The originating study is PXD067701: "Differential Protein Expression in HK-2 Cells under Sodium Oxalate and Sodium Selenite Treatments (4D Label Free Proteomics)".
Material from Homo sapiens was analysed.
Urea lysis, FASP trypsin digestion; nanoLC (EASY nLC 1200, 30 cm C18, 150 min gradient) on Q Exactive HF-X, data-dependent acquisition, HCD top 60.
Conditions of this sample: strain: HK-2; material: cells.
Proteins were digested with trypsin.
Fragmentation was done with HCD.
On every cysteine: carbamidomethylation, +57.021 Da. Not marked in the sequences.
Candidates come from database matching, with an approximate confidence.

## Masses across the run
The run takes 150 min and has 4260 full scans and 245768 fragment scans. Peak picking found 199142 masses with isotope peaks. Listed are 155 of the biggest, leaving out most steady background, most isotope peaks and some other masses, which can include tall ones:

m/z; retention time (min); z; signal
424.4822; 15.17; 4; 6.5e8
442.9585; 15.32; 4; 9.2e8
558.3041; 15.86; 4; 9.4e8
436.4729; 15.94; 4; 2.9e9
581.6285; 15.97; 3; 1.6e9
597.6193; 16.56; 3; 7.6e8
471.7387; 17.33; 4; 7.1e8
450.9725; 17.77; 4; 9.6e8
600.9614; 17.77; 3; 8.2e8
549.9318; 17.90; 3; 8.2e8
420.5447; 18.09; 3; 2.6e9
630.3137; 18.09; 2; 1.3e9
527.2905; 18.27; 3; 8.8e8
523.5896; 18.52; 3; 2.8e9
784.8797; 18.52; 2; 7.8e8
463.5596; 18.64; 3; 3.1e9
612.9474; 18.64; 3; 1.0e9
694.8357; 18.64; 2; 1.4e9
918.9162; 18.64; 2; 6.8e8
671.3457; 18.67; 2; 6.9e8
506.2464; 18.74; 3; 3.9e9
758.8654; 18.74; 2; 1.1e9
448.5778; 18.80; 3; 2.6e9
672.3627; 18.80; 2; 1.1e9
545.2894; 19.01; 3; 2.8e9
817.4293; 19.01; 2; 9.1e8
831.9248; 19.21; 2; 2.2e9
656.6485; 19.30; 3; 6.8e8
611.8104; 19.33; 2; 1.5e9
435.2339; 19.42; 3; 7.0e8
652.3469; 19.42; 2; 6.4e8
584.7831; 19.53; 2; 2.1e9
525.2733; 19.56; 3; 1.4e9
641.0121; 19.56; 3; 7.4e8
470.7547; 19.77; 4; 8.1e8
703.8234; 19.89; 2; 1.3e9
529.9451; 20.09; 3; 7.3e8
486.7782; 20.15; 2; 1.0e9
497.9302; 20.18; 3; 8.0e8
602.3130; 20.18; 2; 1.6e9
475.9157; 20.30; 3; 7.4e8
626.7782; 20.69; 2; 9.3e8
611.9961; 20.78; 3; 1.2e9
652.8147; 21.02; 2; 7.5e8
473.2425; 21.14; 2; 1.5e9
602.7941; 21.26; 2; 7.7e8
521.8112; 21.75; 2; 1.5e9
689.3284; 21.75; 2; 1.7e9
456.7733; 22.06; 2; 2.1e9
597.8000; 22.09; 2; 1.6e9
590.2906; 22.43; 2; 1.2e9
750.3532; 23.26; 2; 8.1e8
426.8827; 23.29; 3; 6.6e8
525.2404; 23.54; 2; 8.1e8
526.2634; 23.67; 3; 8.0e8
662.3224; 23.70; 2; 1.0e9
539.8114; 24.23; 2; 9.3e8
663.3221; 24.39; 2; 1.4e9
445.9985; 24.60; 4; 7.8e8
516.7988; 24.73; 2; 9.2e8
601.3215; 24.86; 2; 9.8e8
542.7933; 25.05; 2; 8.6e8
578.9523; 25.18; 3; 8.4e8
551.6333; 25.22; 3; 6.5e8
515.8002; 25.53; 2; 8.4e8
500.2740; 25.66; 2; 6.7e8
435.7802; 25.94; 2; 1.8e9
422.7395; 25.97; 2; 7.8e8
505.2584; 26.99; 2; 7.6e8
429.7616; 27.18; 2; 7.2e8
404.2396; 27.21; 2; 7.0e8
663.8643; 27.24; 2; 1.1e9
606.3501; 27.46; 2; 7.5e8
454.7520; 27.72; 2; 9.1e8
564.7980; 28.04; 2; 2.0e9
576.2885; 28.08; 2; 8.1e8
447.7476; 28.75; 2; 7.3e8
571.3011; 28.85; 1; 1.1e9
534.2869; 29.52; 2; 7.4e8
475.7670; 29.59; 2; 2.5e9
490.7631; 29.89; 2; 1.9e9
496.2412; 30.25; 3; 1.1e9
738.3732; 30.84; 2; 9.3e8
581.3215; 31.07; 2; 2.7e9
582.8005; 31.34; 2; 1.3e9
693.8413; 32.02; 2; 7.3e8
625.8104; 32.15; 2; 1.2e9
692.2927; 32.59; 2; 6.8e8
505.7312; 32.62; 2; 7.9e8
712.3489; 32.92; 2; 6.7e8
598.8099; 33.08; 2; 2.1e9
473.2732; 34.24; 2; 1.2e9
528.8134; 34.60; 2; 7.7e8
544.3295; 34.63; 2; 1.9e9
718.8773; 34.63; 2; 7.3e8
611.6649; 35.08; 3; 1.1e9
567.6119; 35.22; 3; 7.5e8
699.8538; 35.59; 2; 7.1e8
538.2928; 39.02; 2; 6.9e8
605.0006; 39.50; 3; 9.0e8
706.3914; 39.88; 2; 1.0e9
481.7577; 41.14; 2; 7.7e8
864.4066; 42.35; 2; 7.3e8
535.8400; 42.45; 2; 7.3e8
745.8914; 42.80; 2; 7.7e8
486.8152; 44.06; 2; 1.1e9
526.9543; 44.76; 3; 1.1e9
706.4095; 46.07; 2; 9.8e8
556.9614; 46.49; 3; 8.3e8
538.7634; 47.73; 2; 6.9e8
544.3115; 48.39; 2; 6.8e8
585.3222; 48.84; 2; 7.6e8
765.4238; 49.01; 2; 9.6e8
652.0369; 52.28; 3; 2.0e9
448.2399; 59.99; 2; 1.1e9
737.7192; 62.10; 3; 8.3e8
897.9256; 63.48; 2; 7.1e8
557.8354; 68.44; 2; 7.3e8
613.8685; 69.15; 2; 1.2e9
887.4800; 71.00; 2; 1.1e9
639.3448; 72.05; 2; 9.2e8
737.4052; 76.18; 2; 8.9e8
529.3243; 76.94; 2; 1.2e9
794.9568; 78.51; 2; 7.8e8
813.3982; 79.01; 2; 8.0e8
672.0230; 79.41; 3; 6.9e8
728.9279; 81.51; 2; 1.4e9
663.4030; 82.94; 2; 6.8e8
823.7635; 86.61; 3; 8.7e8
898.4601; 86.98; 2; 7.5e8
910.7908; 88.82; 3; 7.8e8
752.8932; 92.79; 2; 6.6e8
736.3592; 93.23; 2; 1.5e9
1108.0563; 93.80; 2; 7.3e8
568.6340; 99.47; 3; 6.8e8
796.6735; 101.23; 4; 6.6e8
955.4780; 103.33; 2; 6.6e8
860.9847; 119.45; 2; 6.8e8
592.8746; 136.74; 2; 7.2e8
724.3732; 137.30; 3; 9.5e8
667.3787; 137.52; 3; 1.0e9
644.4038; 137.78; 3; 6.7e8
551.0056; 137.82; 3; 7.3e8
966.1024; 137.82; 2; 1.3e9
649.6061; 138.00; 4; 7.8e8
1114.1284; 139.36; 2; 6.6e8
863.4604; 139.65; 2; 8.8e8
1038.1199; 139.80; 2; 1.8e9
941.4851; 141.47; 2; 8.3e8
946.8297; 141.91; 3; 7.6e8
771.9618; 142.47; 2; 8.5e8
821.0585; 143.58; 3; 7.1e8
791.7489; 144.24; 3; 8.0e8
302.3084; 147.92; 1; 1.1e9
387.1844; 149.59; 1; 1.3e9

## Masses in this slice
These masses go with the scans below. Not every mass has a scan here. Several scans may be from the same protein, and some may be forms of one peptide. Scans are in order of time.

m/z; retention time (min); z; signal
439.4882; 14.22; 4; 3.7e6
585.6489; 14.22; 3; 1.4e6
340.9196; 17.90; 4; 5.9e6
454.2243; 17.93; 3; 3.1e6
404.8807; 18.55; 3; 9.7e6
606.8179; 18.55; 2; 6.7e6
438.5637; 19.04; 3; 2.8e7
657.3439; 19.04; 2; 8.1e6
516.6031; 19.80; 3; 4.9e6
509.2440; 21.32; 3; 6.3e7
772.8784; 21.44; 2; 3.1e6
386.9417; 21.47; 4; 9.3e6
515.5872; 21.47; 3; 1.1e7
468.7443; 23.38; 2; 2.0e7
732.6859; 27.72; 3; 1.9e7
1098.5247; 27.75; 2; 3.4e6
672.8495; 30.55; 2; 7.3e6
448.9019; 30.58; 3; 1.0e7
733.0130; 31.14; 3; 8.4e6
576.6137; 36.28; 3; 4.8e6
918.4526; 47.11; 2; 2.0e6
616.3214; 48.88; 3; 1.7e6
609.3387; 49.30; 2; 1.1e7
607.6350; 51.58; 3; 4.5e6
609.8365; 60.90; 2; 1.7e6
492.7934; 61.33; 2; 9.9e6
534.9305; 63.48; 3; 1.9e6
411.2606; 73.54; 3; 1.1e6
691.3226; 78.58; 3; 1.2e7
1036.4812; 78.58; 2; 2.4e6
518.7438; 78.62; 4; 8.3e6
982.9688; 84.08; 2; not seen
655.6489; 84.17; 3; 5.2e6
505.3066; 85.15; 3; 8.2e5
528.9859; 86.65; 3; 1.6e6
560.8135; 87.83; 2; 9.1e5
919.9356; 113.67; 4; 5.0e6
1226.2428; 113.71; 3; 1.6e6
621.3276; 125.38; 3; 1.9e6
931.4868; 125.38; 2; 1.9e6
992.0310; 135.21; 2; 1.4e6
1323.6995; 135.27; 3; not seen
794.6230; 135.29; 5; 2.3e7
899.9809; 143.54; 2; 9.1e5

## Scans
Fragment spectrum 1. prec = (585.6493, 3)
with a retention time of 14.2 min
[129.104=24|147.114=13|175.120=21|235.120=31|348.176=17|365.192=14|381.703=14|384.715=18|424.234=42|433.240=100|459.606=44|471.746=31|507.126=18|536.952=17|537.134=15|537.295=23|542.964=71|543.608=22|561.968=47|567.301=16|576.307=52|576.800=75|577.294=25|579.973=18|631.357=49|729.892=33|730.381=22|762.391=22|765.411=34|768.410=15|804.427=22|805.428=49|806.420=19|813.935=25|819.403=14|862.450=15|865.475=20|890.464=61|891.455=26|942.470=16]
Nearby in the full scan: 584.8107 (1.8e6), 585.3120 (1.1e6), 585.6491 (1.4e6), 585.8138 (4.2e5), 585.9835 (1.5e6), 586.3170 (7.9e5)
Sequences that fit:
- AGPANRPPEPHTQVQR [almost certain]
Protein: Msx2-interacting protein (SPEN, Q96T58)
Peaks accounted for: 175.120 y1; 235.120 PH internal; 384.715 y6 2+; 424.234 y7-H2O 2+; 433.240 y7 2+; 542.964 y14 3+; 561.968 y15 3+; 567.301 b6; 579.973 prec-NH3 3+; 631.357 y5; 729.892 y12 2+; 765.411 y13 2+; 768.410 y6; 805.428 y14-NH3 2+; 813.935 y14 2+; 865.475 y7; 890.464 b9

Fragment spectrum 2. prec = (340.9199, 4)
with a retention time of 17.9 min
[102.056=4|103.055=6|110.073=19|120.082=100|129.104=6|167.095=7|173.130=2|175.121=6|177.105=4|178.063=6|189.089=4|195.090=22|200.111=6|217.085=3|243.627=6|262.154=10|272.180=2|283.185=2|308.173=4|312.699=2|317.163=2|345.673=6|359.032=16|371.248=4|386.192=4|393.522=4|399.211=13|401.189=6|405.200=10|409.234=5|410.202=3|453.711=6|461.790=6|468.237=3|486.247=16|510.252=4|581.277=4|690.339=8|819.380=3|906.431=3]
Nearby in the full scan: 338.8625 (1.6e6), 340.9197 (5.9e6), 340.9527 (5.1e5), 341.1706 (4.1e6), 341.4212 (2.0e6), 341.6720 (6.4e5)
Sequences that fit:
- FGHLSEGFSHSR [almost certain]
Protein: Sequestosome-1 (SQSTM1, Q13501)
Peaks accounted for: 102.056 E immonium; 110.073 H immonium; 120.082 F immonium; 167.095 GH-CO internal; 175.121 y1; 177.105 a2; 189.089 SE-CO internal; 195.090 GH internal; 200.111 y3 2+; 217.085 SE internal; 243.627 y4 2+; 262.154 y2; 308.173 GHL internal; 317.163 y5 2+; 345.673 y6 2+; 386.192 y10 3+; 399.211 y3; 401.189 y7-H2O 2+; 405.200 y11 3+; 453.711 y8 2+; 468.237 y4-H2O; 486.247 y4; 510.252 y9 2+; 690.339 y6; 819.380 y7

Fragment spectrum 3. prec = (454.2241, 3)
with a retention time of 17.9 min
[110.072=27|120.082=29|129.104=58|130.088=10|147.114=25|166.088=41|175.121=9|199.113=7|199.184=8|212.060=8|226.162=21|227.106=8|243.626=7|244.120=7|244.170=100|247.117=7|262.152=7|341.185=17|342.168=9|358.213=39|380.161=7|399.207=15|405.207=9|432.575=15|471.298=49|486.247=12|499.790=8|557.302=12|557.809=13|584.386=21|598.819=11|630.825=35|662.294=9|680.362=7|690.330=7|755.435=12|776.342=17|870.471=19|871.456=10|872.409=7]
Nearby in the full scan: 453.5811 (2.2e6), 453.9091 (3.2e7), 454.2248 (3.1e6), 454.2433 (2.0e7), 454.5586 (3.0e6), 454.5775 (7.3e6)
Same neutral mass as scan 2, at another charge and at about the same time. Recurring here: that scan's y1, y2, y3, y4, y4 2+ and y6.
Sequences that fit:
- FGHLSEGFSHSR [more likely than not]
Protein: Sequestosome-1 (SQSTM1, Q13501), if the peptide is right
Peaks accounted for: 110.072 H immonium; 120.082 F immonium; 175.121 y1; 243.626 y4 2+; 262.152 y2; 399.207 y3; 486.247 y4; 690.330 y6

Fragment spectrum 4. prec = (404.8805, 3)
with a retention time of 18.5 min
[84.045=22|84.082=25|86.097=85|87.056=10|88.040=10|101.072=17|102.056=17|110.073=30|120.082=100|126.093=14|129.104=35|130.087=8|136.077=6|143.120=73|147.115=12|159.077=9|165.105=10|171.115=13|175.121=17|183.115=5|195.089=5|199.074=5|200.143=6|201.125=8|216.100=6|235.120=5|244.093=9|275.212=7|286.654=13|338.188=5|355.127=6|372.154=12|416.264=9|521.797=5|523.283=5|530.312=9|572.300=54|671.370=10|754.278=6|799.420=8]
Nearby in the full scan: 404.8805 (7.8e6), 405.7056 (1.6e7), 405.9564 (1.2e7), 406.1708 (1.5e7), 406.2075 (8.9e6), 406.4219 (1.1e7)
Sequences that fit:
- GLNEQVPHYR [almost certain]
Protein: Casein kinase II subunit beta (CSNK2B, P67870)
Peaks accounted for: 84.045 E-H2O immonium; 86.097 L/I immonium; 87.056 N immonium; 101.072 Q immonium; 102.056 E immonium; 110.073 H immonium; 136.077 Y immonium; 143.120 a2; 171.115 b2; 175.121 y1; 216.100 NE-CO internal; 235.120 PH internal; 244.093 NE internal; 286.654 y4 2+; 338.188 y2; 372.154 NEQ internal; 572.300 y4; 671.370 y5

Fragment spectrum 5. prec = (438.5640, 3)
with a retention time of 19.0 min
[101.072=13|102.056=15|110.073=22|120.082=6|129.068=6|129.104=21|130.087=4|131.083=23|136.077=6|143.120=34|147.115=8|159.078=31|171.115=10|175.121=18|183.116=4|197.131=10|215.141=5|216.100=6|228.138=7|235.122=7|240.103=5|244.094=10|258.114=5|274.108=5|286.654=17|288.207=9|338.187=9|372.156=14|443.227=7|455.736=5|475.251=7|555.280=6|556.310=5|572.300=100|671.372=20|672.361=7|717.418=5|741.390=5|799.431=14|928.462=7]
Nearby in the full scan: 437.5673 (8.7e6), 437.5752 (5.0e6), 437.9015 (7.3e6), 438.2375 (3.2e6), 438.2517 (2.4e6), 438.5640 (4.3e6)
Relative to scan 4, this peptide measures about 101.05 Da heavier. Shared peaks include scan 4's y1, y2, y4, y4 2+ and y5.
Sequences that fit:
- TGLNEQVPHYR [almost certain]
Protein: Casein kinase II subunit beta (CSNK2B, P67870)
Peaks accounted for: 101.072 Q immonium; 102.056 E immonium; 110.073 H immonium; 131.083 a2; 136.077 Y immonium; 143.120 GL-CO internal; 159.078 b2; 171.115 GL internal; 175.121 y1; 197.131 VP internal; 216.100 NE-CO internal; 228.138 LN internal; 235.122 PH internal; 244.094 NE internal; 258.114 EQ internal; 286.654 y4 2+; 338.187 y2; 372.156 NEQ internal; 455.736 y7-H2O 2+; 475.251 y3; 555.280 y4-NH3; 572.300 y4; 671.372 y5; 799.431 y6

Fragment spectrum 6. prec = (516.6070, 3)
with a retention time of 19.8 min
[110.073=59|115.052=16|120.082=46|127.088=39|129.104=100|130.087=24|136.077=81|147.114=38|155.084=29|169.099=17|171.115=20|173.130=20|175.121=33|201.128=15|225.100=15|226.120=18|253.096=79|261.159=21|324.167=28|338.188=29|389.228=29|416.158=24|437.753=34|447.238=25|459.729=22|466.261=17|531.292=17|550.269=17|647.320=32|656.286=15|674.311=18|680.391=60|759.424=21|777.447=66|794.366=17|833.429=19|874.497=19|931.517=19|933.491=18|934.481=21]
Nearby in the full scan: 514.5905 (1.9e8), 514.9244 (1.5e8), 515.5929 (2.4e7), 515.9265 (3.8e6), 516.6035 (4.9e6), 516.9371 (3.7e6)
Sequences that fit:
- GGGGGPAYGPPPSLHAR [more likely than not]
Protein: Msx2-interacting protein (SPEN, Q96T58), if the peptide is right
Peaks accounted for: 110.073 H immonium; 115.052 b2; 136.077 Y immonium; 175.121 y1; 226.120 GPA internal; 338.188 SLH internal; 389.228 y7 2+; 437.753 y8 2+; 466.261 y9 2+; 656.286 b9-H2O; 680.391 y6; 759.424 y7-H2O; 777.447 y7; 874.497 y8; 931.517 y9

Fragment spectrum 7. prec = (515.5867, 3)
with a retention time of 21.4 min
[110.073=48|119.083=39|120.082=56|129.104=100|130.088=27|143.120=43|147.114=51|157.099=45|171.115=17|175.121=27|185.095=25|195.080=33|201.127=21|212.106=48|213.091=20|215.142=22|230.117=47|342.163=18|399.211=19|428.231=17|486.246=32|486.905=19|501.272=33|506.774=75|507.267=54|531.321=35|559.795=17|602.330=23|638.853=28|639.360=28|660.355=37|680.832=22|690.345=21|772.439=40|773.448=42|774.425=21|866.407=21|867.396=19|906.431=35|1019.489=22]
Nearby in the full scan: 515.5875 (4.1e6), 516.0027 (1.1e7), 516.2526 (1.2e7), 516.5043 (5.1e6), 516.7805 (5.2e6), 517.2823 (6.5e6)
Against scan 2, the neutral mass is about 184.09 Da heavier. The peaks in common include scan 2's y1, y3, y4 and y6.
Sequences that fit:
- SPFGHLSEGFSHSR [highly likely]
Protein: Sequestosome-1 (SQSTM1, Q13501)
Peaks accounted for: 110.073 H immonium; 120.082 F immonium; 157.099 a2; 175.121 y1; 185.095 b2; 399.211 y3; 486.246 y4; 680.832 y12 2+; 690.345 y6; 906.431 y8; 1019.489 y9

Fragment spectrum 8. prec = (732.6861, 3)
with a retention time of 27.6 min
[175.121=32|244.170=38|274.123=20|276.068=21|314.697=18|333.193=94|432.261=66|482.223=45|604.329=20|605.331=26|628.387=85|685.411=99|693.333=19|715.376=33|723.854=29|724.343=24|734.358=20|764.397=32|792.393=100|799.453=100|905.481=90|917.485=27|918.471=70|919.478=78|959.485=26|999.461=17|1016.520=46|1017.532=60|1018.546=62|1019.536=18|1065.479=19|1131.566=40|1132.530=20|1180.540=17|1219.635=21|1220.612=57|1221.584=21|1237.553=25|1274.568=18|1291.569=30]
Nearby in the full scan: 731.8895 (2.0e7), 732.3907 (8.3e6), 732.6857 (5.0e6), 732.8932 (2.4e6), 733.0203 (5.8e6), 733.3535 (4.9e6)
Sequences that fit:
- NMVHPNVICDGCNGPVVGTR [almost certain]
Protein: Sequestosome-1 (SQSTM1, Q13501)
Peaks accounted for: 175.121 y1; 276.068 CD internal; 314.697 y6 2+; 333.193 y3; 432.261 y4; 482.223 b4; 628.387 y6; 685.411 y7; 764.397 a7; 792.393 b7; 799.453 y8; 905.481 b8; 959.485 y9; 1016.520 y10; 1180.540 b10; 1237.553 b11; 1291.569 y12

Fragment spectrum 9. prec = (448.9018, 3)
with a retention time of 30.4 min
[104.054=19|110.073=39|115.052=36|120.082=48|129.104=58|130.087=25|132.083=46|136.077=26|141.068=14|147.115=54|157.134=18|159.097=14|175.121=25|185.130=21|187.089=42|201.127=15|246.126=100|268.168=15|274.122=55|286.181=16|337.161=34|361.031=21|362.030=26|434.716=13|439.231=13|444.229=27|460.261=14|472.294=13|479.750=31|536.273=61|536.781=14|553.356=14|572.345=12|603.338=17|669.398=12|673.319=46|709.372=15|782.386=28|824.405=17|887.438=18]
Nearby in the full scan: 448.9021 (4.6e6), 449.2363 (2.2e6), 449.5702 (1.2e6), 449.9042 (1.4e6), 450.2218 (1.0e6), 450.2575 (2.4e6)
Sequences that fit:
- SWLATLHGSNMK [highly likely]
Protein: Cytochrome c oxidase subunit 1 (MT-CO1, P00395)
Peaks accounted for: 104.054 M immonium; 110.073 H immonium; 129.104 y1-H2O; 130.087 y1-NH3; 147.115 y1; 246.126 a2; 268.168 LAT-H2O internal; 274.122 b2; 286.181 LAT internal; 337.161 y6 2+; 444.229 y8 2+; 479.750 y9 2+; 673.319 y6

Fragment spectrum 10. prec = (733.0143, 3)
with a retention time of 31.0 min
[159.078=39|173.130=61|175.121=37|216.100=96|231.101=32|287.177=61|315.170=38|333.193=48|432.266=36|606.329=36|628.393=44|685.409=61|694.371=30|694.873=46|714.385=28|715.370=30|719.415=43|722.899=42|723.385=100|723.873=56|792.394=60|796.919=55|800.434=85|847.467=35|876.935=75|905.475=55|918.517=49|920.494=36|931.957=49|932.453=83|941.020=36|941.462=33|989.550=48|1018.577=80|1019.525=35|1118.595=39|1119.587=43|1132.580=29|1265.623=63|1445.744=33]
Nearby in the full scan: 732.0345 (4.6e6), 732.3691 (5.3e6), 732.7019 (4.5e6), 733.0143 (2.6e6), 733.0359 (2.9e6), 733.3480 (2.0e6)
Sequences that fit:
- NMVHPNVICDGCN[+0.9840]GPVVGTR [about even]
Protein: Sequestosome-1 (SQSTM1, Q13501), if the peptide is right
Peaks accounted for: 175.121 y1; 333.193 y3; 432.266 y4; 628.393 y6; 685.409 y7; 792.394 b7; 800.434 y8; 905.475 b8

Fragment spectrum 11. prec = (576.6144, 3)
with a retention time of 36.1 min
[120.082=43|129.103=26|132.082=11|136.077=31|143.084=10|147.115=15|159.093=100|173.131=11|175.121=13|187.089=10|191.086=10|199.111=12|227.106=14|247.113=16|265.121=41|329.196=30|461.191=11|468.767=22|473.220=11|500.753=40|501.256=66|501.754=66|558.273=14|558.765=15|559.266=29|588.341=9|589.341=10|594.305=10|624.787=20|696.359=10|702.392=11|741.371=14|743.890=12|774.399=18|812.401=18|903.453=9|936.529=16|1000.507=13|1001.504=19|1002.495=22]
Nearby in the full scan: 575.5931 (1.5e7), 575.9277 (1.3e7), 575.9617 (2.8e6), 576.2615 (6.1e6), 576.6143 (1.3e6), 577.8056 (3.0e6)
Sequences that fit:
- DGKPENQFAFNGEFK [about even]
Protein: Inorganic pyrophosphatase 2, mitochondrial (PPA2, Q9H2U2), if the peptide is right
Peaks accounted for: 120.082 F immonium; 129.103 y1-H2O; 147.115 y1; 558.765 b10-H2O 2+; 624.787 b11 2+; 741.371 y6; 812.401 y7

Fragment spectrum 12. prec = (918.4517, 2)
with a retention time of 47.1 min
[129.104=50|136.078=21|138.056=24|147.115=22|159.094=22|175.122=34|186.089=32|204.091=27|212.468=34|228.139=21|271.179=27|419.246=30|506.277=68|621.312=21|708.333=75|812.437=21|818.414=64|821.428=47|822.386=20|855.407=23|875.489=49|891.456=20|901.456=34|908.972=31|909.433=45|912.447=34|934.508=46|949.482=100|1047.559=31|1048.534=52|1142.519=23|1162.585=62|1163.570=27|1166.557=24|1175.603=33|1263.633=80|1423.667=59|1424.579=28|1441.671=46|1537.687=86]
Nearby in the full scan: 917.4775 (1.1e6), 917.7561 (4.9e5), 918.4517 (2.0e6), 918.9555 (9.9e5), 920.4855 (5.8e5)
Sequences that fit:
- GGAINCTNVQISDSPFR [almost certain]
Protein: Inorganic pyrophosphatase 2, mitochondrial (PPA2, Q9H2U2)
Peaks accounted for: 175.122 y1; 186.089 b3; 419.246 y3; 506.277 y4; 621.312 y5; 708.333 y6; 821.428 y7; 909.433 prec-H2O 2+; 949.482 y8; 1048.534 y9; 1162.585 y10; 1263.633 y11; 1423.667 y12; 1537.687 y13

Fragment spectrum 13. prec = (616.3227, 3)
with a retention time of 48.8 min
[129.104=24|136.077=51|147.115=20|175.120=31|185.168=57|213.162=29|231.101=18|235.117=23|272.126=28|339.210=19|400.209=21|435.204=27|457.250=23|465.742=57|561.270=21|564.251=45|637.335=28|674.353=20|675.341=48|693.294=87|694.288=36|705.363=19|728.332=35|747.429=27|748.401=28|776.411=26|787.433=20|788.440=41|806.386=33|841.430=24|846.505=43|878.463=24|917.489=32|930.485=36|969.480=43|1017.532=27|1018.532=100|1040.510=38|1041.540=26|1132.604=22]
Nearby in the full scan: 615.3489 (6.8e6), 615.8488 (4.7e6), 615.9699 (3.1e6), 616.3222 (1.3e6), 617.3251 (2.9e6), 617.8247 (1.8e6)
Sequences that fit:
- HPMAYQLQLQAASNFK [less likely]
Protein: Casein kinase II subunit beta (CSNK2B, P67870), if the peptide is right
Peaks accounted for: 129.104 y1-H2O; 136.077 Y immonium; 147.115 y1; 235.117 b2; 637.335 y6; 728.332 b6; 878.463 y8; 969.480 b8

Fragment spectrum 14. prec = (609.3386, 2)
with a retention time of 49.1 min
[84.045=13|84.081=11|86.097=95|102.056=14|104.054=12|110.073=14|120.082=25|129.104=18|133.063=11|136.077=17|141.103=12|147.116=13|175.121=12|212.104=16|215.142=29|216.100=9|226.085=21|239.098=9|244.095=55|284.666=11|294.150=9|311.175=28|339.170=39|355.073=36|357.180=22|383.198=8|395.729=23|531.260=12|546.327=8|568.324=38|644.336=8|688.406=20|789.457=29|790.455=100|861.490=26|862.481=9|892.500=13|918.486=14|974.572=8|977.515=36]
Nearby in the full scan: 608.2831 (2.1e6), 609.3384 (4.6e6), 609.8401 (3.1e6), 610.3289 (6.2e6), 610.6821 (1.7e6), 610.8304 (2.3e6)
Sequences that fit:
- ENLAPFNTALK [highly likely]
Protein: Aminoacyl tRNA synthase complex-interacting multifunctional protein 2 (AIMP2, Q13155)
Peaks accounted for: 84.045 E-H2O immonium; 84.081 K-NH3 immonium; 86.097 L/I immonium; 102.056 a1; 120.082 F immonium; 129.104 y1-H2O; 147.116 y1; 216.100 a2; 226.085 b2-H2O; 244.095 b2; 339.170 b3-H2O; 357.180 b3; 395.729 y7 2+; 531.260 PFNTA internal; 546.327 y5; 790.455 y7; 861.490 y8; 974.572 y9

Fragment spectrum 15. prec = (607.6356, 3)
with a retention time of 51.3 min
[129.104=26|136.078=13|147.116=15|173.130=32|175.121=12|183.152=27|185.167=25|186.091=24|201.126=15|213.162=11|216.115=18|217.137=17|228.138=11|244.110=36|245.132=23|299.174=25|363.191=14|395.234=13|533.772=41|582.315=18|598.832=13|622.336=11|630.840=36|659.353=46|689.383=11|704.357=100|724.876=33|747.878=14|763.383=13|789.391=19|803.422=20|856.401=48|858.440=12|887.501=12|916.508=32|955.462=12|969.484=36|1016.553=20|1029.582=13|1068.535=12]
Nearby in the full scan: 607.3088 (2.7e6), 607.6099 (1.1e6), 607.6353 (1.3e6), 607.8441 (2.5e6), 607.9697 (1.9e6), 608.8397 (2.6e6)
Sequences that fit:
- GWEMGPPGNWSPRPPR [highly likely]
Protein: Sequestosome-1 (SQSTM1, Q13501)
Peaks accounted for: 175.121 y1; 216.115 a2; 244.110 b2; 582.315 y10 2+; 622.336 y11-NH3 2+; 630.840 y11 2+; 659.353 y12 2+; 724.876 y13 2+; 789.391 y14 2+

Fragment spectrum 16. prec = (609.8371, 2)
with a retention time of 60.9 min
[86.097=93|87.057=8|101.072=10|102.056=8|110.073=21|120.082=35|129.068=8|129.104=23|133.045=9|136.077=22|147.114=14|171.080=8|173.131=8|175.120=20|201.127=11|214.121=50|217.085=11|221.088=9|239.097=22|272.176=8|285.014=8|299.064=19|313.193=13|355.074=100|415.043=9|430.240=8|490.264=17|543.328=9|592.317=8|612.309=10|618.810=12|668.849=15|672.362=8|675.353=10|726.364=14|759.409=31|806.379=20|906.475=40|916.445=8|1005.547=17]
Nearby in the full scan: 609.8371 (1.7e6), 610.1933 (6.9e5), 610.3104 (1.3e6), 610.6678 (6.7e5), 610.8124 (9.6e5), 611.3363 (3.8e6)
Sequences that fit:
- VNVFSELSAPR [almost certain]
Protein: Retinoic acid-induced protein 3 (GPRC5A, Q8NFJ5)
Peaks accounted for: 86.097 L/I immonium; 87.057 N immonium; 102.056 E immonium; 120.082 F immonium; 173.131 LS-CO internal; 175.120 y1; 201.127 LS internal; 214.121 b2; 217.085 SE internal; 272.176 y2; 313.193 b3; 430.240 y4; 543.328 y5; 672.362 y6; 759.409 y7; 906.475 y8; 1005.547 y9

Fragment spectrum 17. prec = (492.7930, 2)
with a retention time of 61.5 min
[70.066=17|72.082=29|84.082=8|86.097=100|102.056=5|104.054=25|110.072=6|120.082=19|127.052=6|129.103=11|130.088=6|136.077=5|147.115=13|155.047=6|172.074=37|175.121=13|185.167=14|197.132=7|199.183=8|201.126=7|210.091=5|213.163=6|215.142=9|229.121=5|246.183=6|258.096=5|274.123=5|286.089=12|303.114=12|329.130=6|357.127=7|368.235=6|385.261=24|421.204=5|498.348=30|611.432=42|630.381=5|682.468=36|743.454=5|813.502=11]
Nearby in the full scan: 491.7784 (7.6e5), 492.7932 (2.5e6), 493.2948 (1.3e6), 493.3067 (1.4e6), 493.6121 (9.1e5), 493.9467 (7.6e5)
Sequences that fit:
- GNMALLPIR [almost certain]
Protein: Actin-related protein 2/3 complex subunit 3 (ARPC3, O15145)
Peaks accounted for: 70.066 P immonium; 86.097 L/I immonium; 104.054 M immonium; 155.047 b2-NH3; 172.074 b2; 175.121 y1; 286.089 b3-NH3; 303.114 b3; 357.127 b4-NH3; 368.235 y3-NH3; 385.261 y3; 498.348 y4; 611.432 y5; 682.468 y6; 813.502 y7

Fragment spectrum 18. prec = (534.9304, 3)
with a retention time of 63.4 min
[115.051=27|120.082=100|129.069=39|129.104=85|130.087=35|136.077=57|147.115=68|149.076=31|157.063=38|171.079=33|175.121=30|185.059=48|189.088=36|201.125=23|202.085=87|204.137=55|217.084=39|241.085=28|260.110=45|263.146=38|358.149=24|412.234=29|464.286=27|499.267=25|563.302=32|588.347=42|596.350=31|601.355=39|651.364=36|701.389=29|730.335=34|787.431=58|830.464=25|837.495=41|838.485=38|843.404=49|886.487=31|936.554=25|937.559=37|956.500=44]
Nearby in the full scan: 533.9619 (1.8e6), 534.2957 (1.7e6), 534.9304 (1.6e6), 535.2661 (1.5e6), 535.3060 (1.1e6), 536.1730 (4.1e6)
Sequences that fit:
- SNEEEQVWHFLGK [almost certain]
Protein: Inorganic pyrophosphatase 2, mitochondrial (PPA2, Q9H2U2)
Peaks accounted for: 120.082 F immonium; 129.104 y1-H2O; 130.087 y1-NH3; 147.115 y1; 185.059 b2-NH3; 202.085 b2; 204.137 y2; 499.267 y8-NH3 2+; 563.302 y9-H2O 2+; 601.355 y5; 787.431 y6

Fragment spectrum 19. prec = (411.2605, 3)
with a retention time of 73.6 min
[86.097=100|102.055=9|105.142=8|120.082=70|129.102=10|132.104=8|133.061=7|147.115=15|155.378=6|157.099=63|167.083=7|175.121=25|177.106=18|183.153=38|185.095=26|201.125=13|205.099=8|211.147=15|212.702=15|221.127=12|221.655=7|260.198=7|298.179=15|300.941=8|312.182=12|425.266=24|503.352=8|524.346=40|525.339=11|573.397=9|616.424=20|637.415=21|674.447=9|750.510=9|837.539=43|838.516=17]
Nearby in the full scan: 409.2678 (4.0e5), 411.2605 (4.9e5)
Sequences that fit:
- SPPLSLLVLHR [almost certain]
Protein: Aminoacyl tRNA synthase complex-interacting multifunctional protein 2 (AIMP2, Q13155)
Peaks accounted for: 86.097 L/I immonium; 157.099 a2; 167.083 b2-H2O; 175.121 y1; 183.153 PL-CO internal; 185.095 b2; 201.125 LS internal; 211.147 PL internal; 298.179 PLS internal; 312.182 y2; 425.266 y3; 524.346 y9 2+; 637.415 y5; 750.510 y6; 837.539 y7

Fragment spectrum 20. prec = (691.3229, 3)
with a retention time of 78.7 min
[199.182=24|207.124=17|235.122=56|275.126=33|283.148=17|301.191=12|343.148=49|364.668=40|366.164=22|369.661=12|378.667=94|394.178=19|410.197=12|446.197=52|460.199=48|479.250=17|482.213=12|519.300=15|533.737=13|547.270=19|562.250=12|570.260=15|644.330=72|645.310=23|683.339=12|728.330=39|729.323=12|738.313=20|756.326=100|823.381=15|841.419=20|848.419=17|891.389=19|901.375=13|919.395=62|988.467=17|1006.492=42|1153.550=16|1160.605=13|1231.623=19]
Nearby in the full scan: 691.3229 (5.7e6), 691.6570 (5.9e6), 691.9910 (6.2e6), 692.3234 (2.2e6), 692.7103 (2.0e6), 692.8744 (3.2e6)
Sequences that fit:
- HHHTDGAYFGTGFPHMLF [almost certain]
Protein: Casein kinase II subunit beta (CSNK2B, P67870)
Peaks accounted for: 235.122 PH internal; 275.126 b2; 343.148 b6 2+; 366.164 PHM internal; 369.661 b7-H2O 2+; 378.667 b7 2+; 394.178 b3-H2O; 460.199 b8 2+; 479.250 PHML internal; 533.737 b9 2+; 547.270 y4; 562.250 b10 2+; 644.330 y5; 728.330 a7; 738.313 b7-H2O; 756.326 b7; 848.419 y7; 901.375 b8-H2O; 919.395 b8; 988.467 y9-H2O; 1006.492 y9; 1153.550 y10

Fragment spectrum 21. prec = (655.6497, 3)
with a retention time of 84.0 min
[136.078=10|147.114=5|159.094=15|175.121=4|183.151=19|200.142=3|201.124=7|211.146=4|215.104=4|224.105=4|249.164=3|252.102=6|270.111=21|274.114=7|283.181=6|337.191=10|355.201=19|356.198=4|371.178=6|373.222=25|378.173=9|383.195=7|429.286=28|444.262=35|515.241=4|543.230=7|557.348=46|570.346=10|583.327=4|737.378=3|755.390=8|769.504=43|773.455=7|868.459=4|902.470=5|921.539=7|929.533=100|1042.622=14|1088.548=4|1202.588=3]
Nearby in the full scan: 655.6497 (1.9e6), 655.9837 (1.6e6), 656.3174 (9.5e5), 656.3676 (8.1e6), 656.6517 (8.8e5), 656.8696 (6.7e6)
Sequences that fit:
- DGTMNLMNWECAIPGKK [highly likely]
Protein: SUMO-conjugating enzyme UBC9 (UBE2I, P63279)
Peaks accounted for: 147.114 y1; 159.094 W immonium; 902.470 y8; 1088.548 y9; 1202.588 y10

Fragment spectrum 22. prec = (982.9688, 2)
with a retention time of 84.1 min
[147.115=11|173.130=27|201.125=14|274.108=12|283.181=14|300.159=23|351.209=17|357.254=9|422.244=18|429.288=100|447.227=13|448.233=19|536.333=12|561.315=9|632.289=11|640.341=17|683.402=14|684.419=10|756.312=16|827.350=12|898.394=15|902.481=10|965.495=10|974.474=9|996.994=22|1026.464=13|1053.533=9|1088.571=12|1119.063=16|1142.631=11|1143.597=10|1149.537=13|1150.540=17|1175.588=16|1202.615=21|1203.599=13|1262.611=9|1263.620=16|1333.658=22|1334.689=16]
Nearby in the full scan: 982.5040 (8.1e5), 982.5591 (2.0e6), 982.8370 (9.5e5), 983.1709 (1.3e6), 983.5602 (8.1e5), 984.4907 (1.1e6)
Same neutral mass as scan 21, in a different charge state and at about the same time. The peaks in common include scan 21's y1, y8, y9 and y10.
Sequences that fit:
- DGTMNLMNWECAIPGKK [highly likely]
Protein: SUMO-conjugating enzyme UBC9 (UBE2I, P63279)
Peaks accounted for: 147.115 y1; 274.108 b3; 283.181 PGK internal; 429.288 y4; 902.481 y8; 1088.571 y9; 1202.615 y10; 1333.658 y11

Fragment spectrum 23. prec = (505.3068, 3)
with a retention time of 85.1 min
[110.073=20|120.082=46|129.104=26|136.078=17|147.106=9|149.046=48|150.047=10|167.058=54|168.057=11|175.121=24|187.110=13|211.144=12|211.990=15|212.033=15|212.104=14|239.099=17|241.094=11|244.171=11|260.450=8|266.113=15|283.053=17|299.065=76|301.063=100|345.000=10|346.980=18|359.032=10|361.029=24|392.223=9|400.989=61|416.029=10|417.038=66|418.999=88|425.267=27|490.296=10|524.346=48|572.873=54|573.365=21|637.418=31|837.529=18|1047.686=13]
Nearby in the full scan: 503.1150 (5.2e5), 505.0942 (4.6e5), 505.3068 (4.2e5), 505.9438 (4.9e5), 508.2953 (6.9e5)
Relative to scan 19, the neutral mass is about 282.14 Da heavier. Recurring here: that scan's y1, y3, y5, y7 and y9 2+.
Sequences that fit:
- NPASPPLSLLVLHR [almost certain]
Protein: Aminoacyl tRNA synthase complex-interacting multifunctional protein 2 (AIMP2, Q13155)
Peaks accounted for: 110.073 H immonium; 175.121 y1; 212.104 b2; 266.113 b3-NH3; 425.267 y3; 524.346 y9 2+; 572.873 y10 2+; 637.418 y5; 837.529 y7; 1047.686 y9

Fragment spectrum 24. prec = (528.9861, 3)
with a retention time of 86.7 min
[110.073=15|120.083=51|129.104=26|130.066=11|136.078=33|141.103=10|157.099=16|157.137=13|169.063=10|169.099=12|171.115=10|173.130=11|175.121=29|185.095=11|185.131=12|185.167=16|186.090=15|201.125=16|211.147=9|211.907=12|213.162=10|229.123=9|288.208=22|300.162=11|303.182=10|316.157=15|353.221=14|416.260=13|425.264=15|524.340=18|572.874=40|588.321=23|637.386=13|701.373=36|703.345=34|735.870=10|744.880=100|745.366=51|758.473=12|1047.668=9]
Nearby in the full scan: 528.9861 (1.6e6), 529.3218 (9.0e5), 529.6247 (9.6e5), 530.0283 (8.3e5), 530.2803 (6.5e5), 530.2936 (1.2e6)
Against scan 23, this peptide measures about 71.04 Da heavier. Recurring here: scan 23's y1, y3, y9 and y10 2+.
Sequences that fit:
- ANPASPPLSLLVLHR [highly likely]
Protein: Aminoacyl tRNA synthase complex-interacting multifunctional protein 2 (AIMP2, Q13155)
Peaks accounted for: 110.073 H immonium; 169.063 b2-NH3; 175.121 y1; 186.090 b2; 425.264 y3; 524.340 y4; 572.874 y10 2+; 1047.668 y9

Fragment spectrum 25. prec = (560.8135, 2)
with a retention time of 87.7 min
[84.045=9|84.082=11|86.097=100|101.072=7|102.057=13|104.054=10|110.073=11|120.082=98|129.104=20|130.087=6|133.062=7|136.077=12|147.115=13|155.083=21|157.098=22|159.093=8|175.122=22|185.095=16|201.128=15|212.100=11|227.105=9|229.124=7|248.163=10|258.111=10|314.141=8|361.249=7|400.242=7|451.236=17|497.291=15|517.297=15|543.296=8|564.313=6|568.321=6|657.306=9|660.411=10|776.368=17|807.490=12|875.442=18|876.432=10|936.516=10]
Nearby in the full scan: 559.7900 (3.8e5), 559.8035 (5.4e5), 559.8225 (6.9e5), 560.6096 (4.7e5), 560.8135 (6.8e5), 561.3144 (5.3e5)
Sequences that fit:
- SPEFWLLTK [almost certain]
Protein: Retinoic acid-induced protein 3 (GPRC5A, Q8NFJ5)
Peaks accounted for: 84.045 E-H2O immonium; 84.082 K-NH3 immonium; 86.097 L/I immonium; 102.057 E immonium; 120.082 F immonium; 129.104 y1-H2O; 130.087 y1-NH3; 147.115 y1; 157.098 a2; 159.093 W immonium; 185.095 b2; 227.105 PE internal; 248.163 y2; 314.141 b3; 361.249 y3; 517.297 y8 2+; 660.411 y5; 807.490 y6; 936.516 y7

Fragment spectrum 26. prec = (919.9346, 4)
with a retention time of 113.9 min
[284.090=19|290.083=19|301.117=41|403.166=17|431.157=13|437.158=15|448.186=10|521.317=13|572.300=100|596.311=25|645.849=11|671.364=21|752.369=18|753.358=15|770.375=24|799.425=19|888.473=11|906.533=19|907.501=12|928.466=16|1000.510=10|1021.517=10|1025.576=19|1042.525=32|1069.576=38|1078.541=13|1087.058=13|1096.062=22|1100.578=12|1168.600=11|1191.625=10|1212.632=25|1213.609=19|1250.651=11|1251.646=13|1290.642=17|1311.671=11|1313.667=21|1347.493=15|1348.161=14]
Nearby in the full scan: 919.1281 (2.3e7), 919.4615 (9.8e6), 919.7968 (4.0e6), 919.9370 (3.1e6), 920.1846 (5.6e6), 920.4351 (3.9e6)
Against scan 5, the neutral mass is about 2363.04 Da heavier. Recurring here: that scan's y4, y5 and y6.
Sequences that fit:
- GNEFFCEVDEDYIQDKFNLTGLNEQVPHYR [highly likely]
Protein: Casein kinase II subunit beta (CSNK2B, P67870)
Peaks accounted for: 284.090 b3-NH3; 290.083 CE internal; 301.117 b3; 431.157 b4-NH3; 448.186 b4; 572.300 y4; 671.364 y5; 799.425 y6; 928.466 y7; 1021.517 y17-NH3 2+; 1042.525 y8; 1212.632 y10; 1313.667 y11

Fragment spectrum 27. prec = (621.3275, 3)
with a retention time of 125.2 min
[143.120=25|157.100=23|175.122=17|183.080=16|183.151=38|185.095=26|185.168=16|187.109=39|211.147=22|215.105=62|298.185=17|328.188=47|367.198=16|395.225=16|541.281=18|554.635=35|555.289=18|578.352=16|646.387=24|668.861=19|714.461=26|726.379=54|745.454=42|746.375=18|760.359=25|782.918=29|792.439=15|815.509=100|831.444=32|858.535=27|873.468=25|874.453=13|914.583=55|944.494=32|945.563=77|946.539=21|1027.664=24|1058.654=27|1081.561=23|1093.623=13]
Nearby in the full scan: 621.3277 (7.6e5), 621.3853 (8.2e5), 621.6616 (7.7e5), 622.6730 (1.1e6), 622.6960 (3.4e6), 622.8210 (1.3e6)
Sequences that fit:
- [+42.0106]-SAPLDAALHALQEEQAR [almost certain]
Protein: Interferon-induced 35 kDa protein (IFI35, P80217)
Peaks accounted for: 175.122 y1; 183.080 b2-H2O; 541.281 y9 2+; 554.635 y15 3+; 668.861 y12 2+; 726.379 y13 2+; 782.918 y14 2+; 831.444 y15 2+; 944.494 y8; 1081.561 y9

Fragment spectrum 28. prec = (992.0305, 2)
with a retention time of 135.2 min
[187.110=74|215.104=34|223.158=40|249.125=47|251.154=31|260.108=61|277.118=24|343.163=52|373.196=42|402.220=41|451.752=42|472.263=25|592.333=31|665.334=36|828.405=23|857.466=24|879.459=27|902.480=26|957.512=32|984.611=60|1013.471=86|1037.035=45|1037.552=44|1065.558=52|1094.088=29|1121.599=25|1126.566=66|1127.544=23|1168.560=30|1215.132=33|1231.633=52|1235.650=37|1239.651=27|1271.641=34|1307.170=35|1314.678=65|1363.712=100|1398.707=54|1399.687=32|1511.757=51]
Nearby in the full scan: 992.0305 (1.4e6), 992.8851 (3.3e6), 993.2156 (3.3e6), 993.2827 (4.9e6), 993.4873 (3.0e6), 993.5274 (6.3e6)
Sequences that fit:
- GMALVLYNEIEYAQAAVK [highly likely]
Protein: Msx2-interacting protein (SPEN, Q96T58)
Peaks accounted for: 260.108 b3; 373.196 b4; 472.263 b5; 879.459 y8; 1121.599 y10; 1235.650 y11; 1398.707 y12; 1511.757 y13

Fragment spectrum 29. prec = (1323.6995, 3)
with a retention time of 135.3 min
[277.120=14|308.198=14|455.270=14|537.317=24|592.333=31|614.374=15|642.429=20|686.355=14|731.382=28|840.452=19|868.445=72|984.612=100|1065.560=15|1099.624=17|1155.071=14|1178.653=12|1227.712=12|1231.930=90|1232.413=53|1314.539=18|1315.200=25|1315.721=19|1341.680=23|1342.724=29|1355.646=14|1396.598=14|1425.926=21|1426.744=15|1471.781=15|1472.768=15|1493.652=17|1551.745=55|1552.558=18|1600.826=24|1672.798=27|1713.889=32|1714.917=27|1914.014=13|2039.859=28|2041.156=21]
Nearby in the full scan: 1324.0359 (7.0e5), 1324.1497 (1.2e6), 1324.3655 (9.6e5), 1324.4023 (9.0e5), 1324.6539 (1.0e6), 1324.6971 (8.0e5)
Sequences that fit:
- FEPPLFHPNVYPSGTVCLSILEEDKDWRPAITIK [highly likely]
Protein: SUMO-conjugating enzyme UBC9 (UBE2I, P63279)
Peaks accounted for: 277.120 b2; 308.198 PPL internal; 455.270 PPLF internal; 614.374 y10 2+; 642.429 y6; 731.382 b6; 868.445 b7; 984.612 y8; 1099.624 y9; 1227.712 y10; 1341.680 b11; 1342.724 y11; 1471.781 y12; 1600.826 y13; 1713.889 y14; 1914.014 y16

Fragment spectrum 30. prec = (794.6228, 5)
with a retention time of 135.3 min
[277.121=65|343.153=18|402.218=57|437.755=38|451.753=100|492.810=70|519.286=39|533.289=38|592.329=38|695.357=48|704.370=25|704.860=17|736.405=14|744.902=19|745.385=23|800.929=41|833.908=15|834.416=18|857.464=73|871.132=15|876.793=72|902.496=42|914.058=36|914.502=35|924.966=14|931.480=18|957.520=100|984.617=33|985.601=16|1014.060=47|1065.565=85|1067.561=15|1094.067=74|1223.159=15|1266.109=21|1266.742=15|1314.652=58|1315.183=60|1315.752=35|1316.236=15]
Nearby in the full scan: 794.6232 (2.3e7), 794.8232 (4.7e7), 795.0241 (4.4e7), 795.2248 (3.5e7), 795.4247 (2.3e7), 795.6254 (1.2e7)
Sequences that fit:
- FEPPLFHPNVYPSGTVCLSILEEDKDWRPAITIK [highly likely]
Protein: SUMO-conjugating enzyme UBC9 (UBE2I, P63279)
Peaks accounted for: 277.121 b2; 492.810 y8 2+; 592.329 PPLFH internal; 736.405 y12 2+; 800.929 y13 2+; 833.908 b15-NH3 2+; 834.416 b15-NH3 2+ isotope; 857.464 y14 2+; 876.793 y23 3+; 957.520 y16 2+; 984.617 y8; 1014.060 y17 2+; 1094.067 y18 2+

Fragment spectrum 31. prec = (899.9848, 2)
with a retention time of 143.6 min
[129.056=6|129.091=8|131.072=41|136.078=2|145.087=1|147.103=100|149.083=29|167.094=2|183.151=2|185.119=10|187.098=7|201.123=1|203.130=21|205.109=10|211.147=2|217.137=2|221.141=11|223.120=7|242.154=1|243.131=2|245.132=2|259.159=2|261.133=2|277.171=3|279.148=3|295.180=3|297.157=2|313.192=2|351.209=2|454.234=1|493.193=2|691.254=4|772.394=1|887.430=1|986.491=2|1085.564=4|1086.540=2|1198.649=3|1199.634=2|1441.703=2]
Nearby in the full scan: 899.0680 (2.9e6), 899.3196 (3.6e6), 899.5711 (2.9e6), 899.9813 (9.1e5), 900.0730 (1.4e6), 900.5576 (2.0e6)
Sequences that fit:
- FPLNEIVVDFYDSLK [highly likely]
Protein: Translation factor GUF1, mitochondrial (GUF1, Q8N442)
Peaks accounted for: 136.078 Y immonium; 217.137 a2; 245.132 b2; 772.394 y6; 887.430 y7; 986.491 y8; 1085.564 y9; 1198.649 y10

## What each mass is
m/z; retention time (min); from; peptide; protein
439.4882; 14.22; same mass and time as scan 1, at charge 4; AGPANRPPEPHTQVQR; SPEN
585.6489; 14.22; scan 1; AGPANRPPEPHTQVQR; SPEN
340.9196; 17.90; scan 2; FGHLSEGFSHSR; SQSTM1
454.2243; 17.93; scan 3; FGHLSEGFSHSR (uncertain); SQSTM1, if the peptide is right
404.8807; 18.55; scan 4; GLNEQVPHYR; CSNK2B
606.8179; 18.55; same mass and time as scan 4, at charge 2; GLNEQVPHYR; CSNK2B
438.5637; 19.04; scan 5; TGLNEQVPHYR; CSNK2B
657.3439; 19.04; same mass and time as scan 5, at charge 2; TGLNEQVPHYR; CSNK2B
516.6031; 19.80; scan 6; GGGGGPAYGPPPSLHAR (uncertain); SPEN, if the peptide is right
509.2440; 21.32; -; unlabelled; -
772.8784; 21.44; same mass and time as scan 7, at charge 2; SPFGHLSEGFSHSR; SQSTM1
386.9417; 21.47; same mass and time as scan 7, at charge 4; SPFGHLSEGFSHSR; SQSTM1
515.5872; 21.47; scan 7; SPFGHLSEGFSHSR; SQSTM1
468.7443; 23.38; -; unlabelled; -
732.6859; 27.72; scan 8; NMVHPNVICDGCNGPVVGTR; SQSTM1
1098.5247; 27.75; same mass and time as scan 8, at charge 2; NMVHPNVICDGCNGPVVGTR; SQSTM1
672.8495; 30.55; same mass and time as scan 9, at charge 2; SWLATLHGSNMK; MT-CO1
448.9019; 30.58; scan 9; SWLATLHGSNMK; MT-CO1
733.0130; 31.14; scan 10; NMVHPNVICDGCN[+0.9840]GPVVGTR (only a guess); SQSTM1, if the peptide is right
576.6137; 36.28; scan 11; DGKPENQFAFNGEFK (uncertain); PPA2, if the peptide is right
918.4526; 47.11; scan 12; GGAINCTNVQISDSPFR; PPA2
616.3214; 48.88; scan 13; HPMAYQLQLQAASNFK (only a guess); CSNK2B, if the peptide is right
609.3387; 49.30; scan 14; ENLAPFNTALK; AIMP2
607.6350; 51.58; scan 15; GWEMGPPGNWSPRPPR; SQSTM1
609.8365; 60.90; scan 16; VNVFSELSAPR; GPRC5A
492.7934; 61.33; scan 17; GNMALLPIR; ARPC3
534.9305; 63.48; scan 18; SNEEEQVWHFLGK; PPA2
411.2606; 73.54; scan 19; SPPLSLLVLHR; AIMP2
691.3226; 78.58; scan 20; HHHTDGAYFGTGFPHMLF; CSNK2B
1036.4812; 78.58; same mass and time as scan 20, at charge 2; HHHTDGAYFGTGFPHMLF; CSNK2B
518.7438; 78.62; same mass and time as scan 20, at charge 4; HHHTDGAYFGTGFPHMLF; CSNK2B
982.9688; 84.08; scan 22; DGTMNLMNWECAIPGKK; UBE2I
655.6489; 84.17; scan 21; DGTMNLMNWECAIPGKK; UBE2I
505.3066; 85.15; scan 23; NPASPPLSLLVLHR; AIMP2
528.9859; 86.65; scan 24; ANPASPPLSLLVLHR; AIMP2
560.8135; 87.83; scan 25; SPEFWLLTK; GPRC5A
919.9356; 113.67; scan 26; GNEFFCEVDEDYIQDKFNLTGLNEQVPHYR; CSNK2B
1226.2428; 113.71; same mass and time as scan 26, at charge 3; GNEFFCEVDEDYIQDKFNLTGLNEQVPHYR; CSNK2B
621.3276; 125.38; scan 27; [+42.0106]-SAPLDAALHALQEEQAR; IFI35
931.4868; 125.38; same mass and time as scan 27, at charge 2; [+42.0106]-SAPLDAALHALQEEQAR; IFI35
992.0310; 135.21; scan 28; GMALVLYNEIEYAQAAVK; SPEN
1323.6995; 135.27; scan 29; FEPPLFHPNVYPSGTVCLSILEEDKDWRPAITIK; UBE2I
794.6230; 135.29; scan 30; FEPPLFHPNVYPSGTVCLSILEEDKDWRPAITIK; UBE2I
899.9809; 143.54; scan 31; FPLNEIVVDFYDSLK; GUF1

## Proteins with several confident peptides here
- Scans 1 and 28: 2 peptides of Msx2-interacting protein (SPEN, Q96T58). These scans cover residues 553-570 and 3406-3421 of its 3664 residues. Scan 6 may belong here too.
- Scans 2, 7, 8 and 15: 4 peptides of Sequestosome-1 (SQSTM1, Q13501). These scans cover residues 120-139, 170-183 and 197-212 of its 440 residues. Scans 3 and 10 may belong here too.
- Scans 4, 5, 20 and 26: 4 peptides of Casein kinase II subunit beta (CSNK2B, P67870). These scans cover residues 18-47 and 151-168 of its 215 residues. Scan 13 may belong here too.
- Scans 12 and 18: 2 peptides of Inorganic pyrophosphatase 2, mitochondrial (PPA2, Q9H2U2). These scans cover residues 285-301 and 322-334 of its 334 residues. Scan 11 may belong here too.
- Scans 14, 19, 23 and 24: 4 peptides of Aminoacyl tRNA synthase complex-interacting multifunctional protein 2 (AIMP2, Q13155). These scans cover residues 126-140 and 307-317 of its 320 residues.
- Scans 16 and 25: 2 peptides of Retinoic acid-induced protein 3 (GPRC5A, Q8NFJ5). These scans cover residues 162-172 and 262-270 of its 357 residues.
- Scans 21, 22, 29 and 30: 2 peptides of SUMO-conjugating enzyme UBC9 (UBE2I, P63279). These scans cover residues 33-49 and 77-110 of its 158 residues.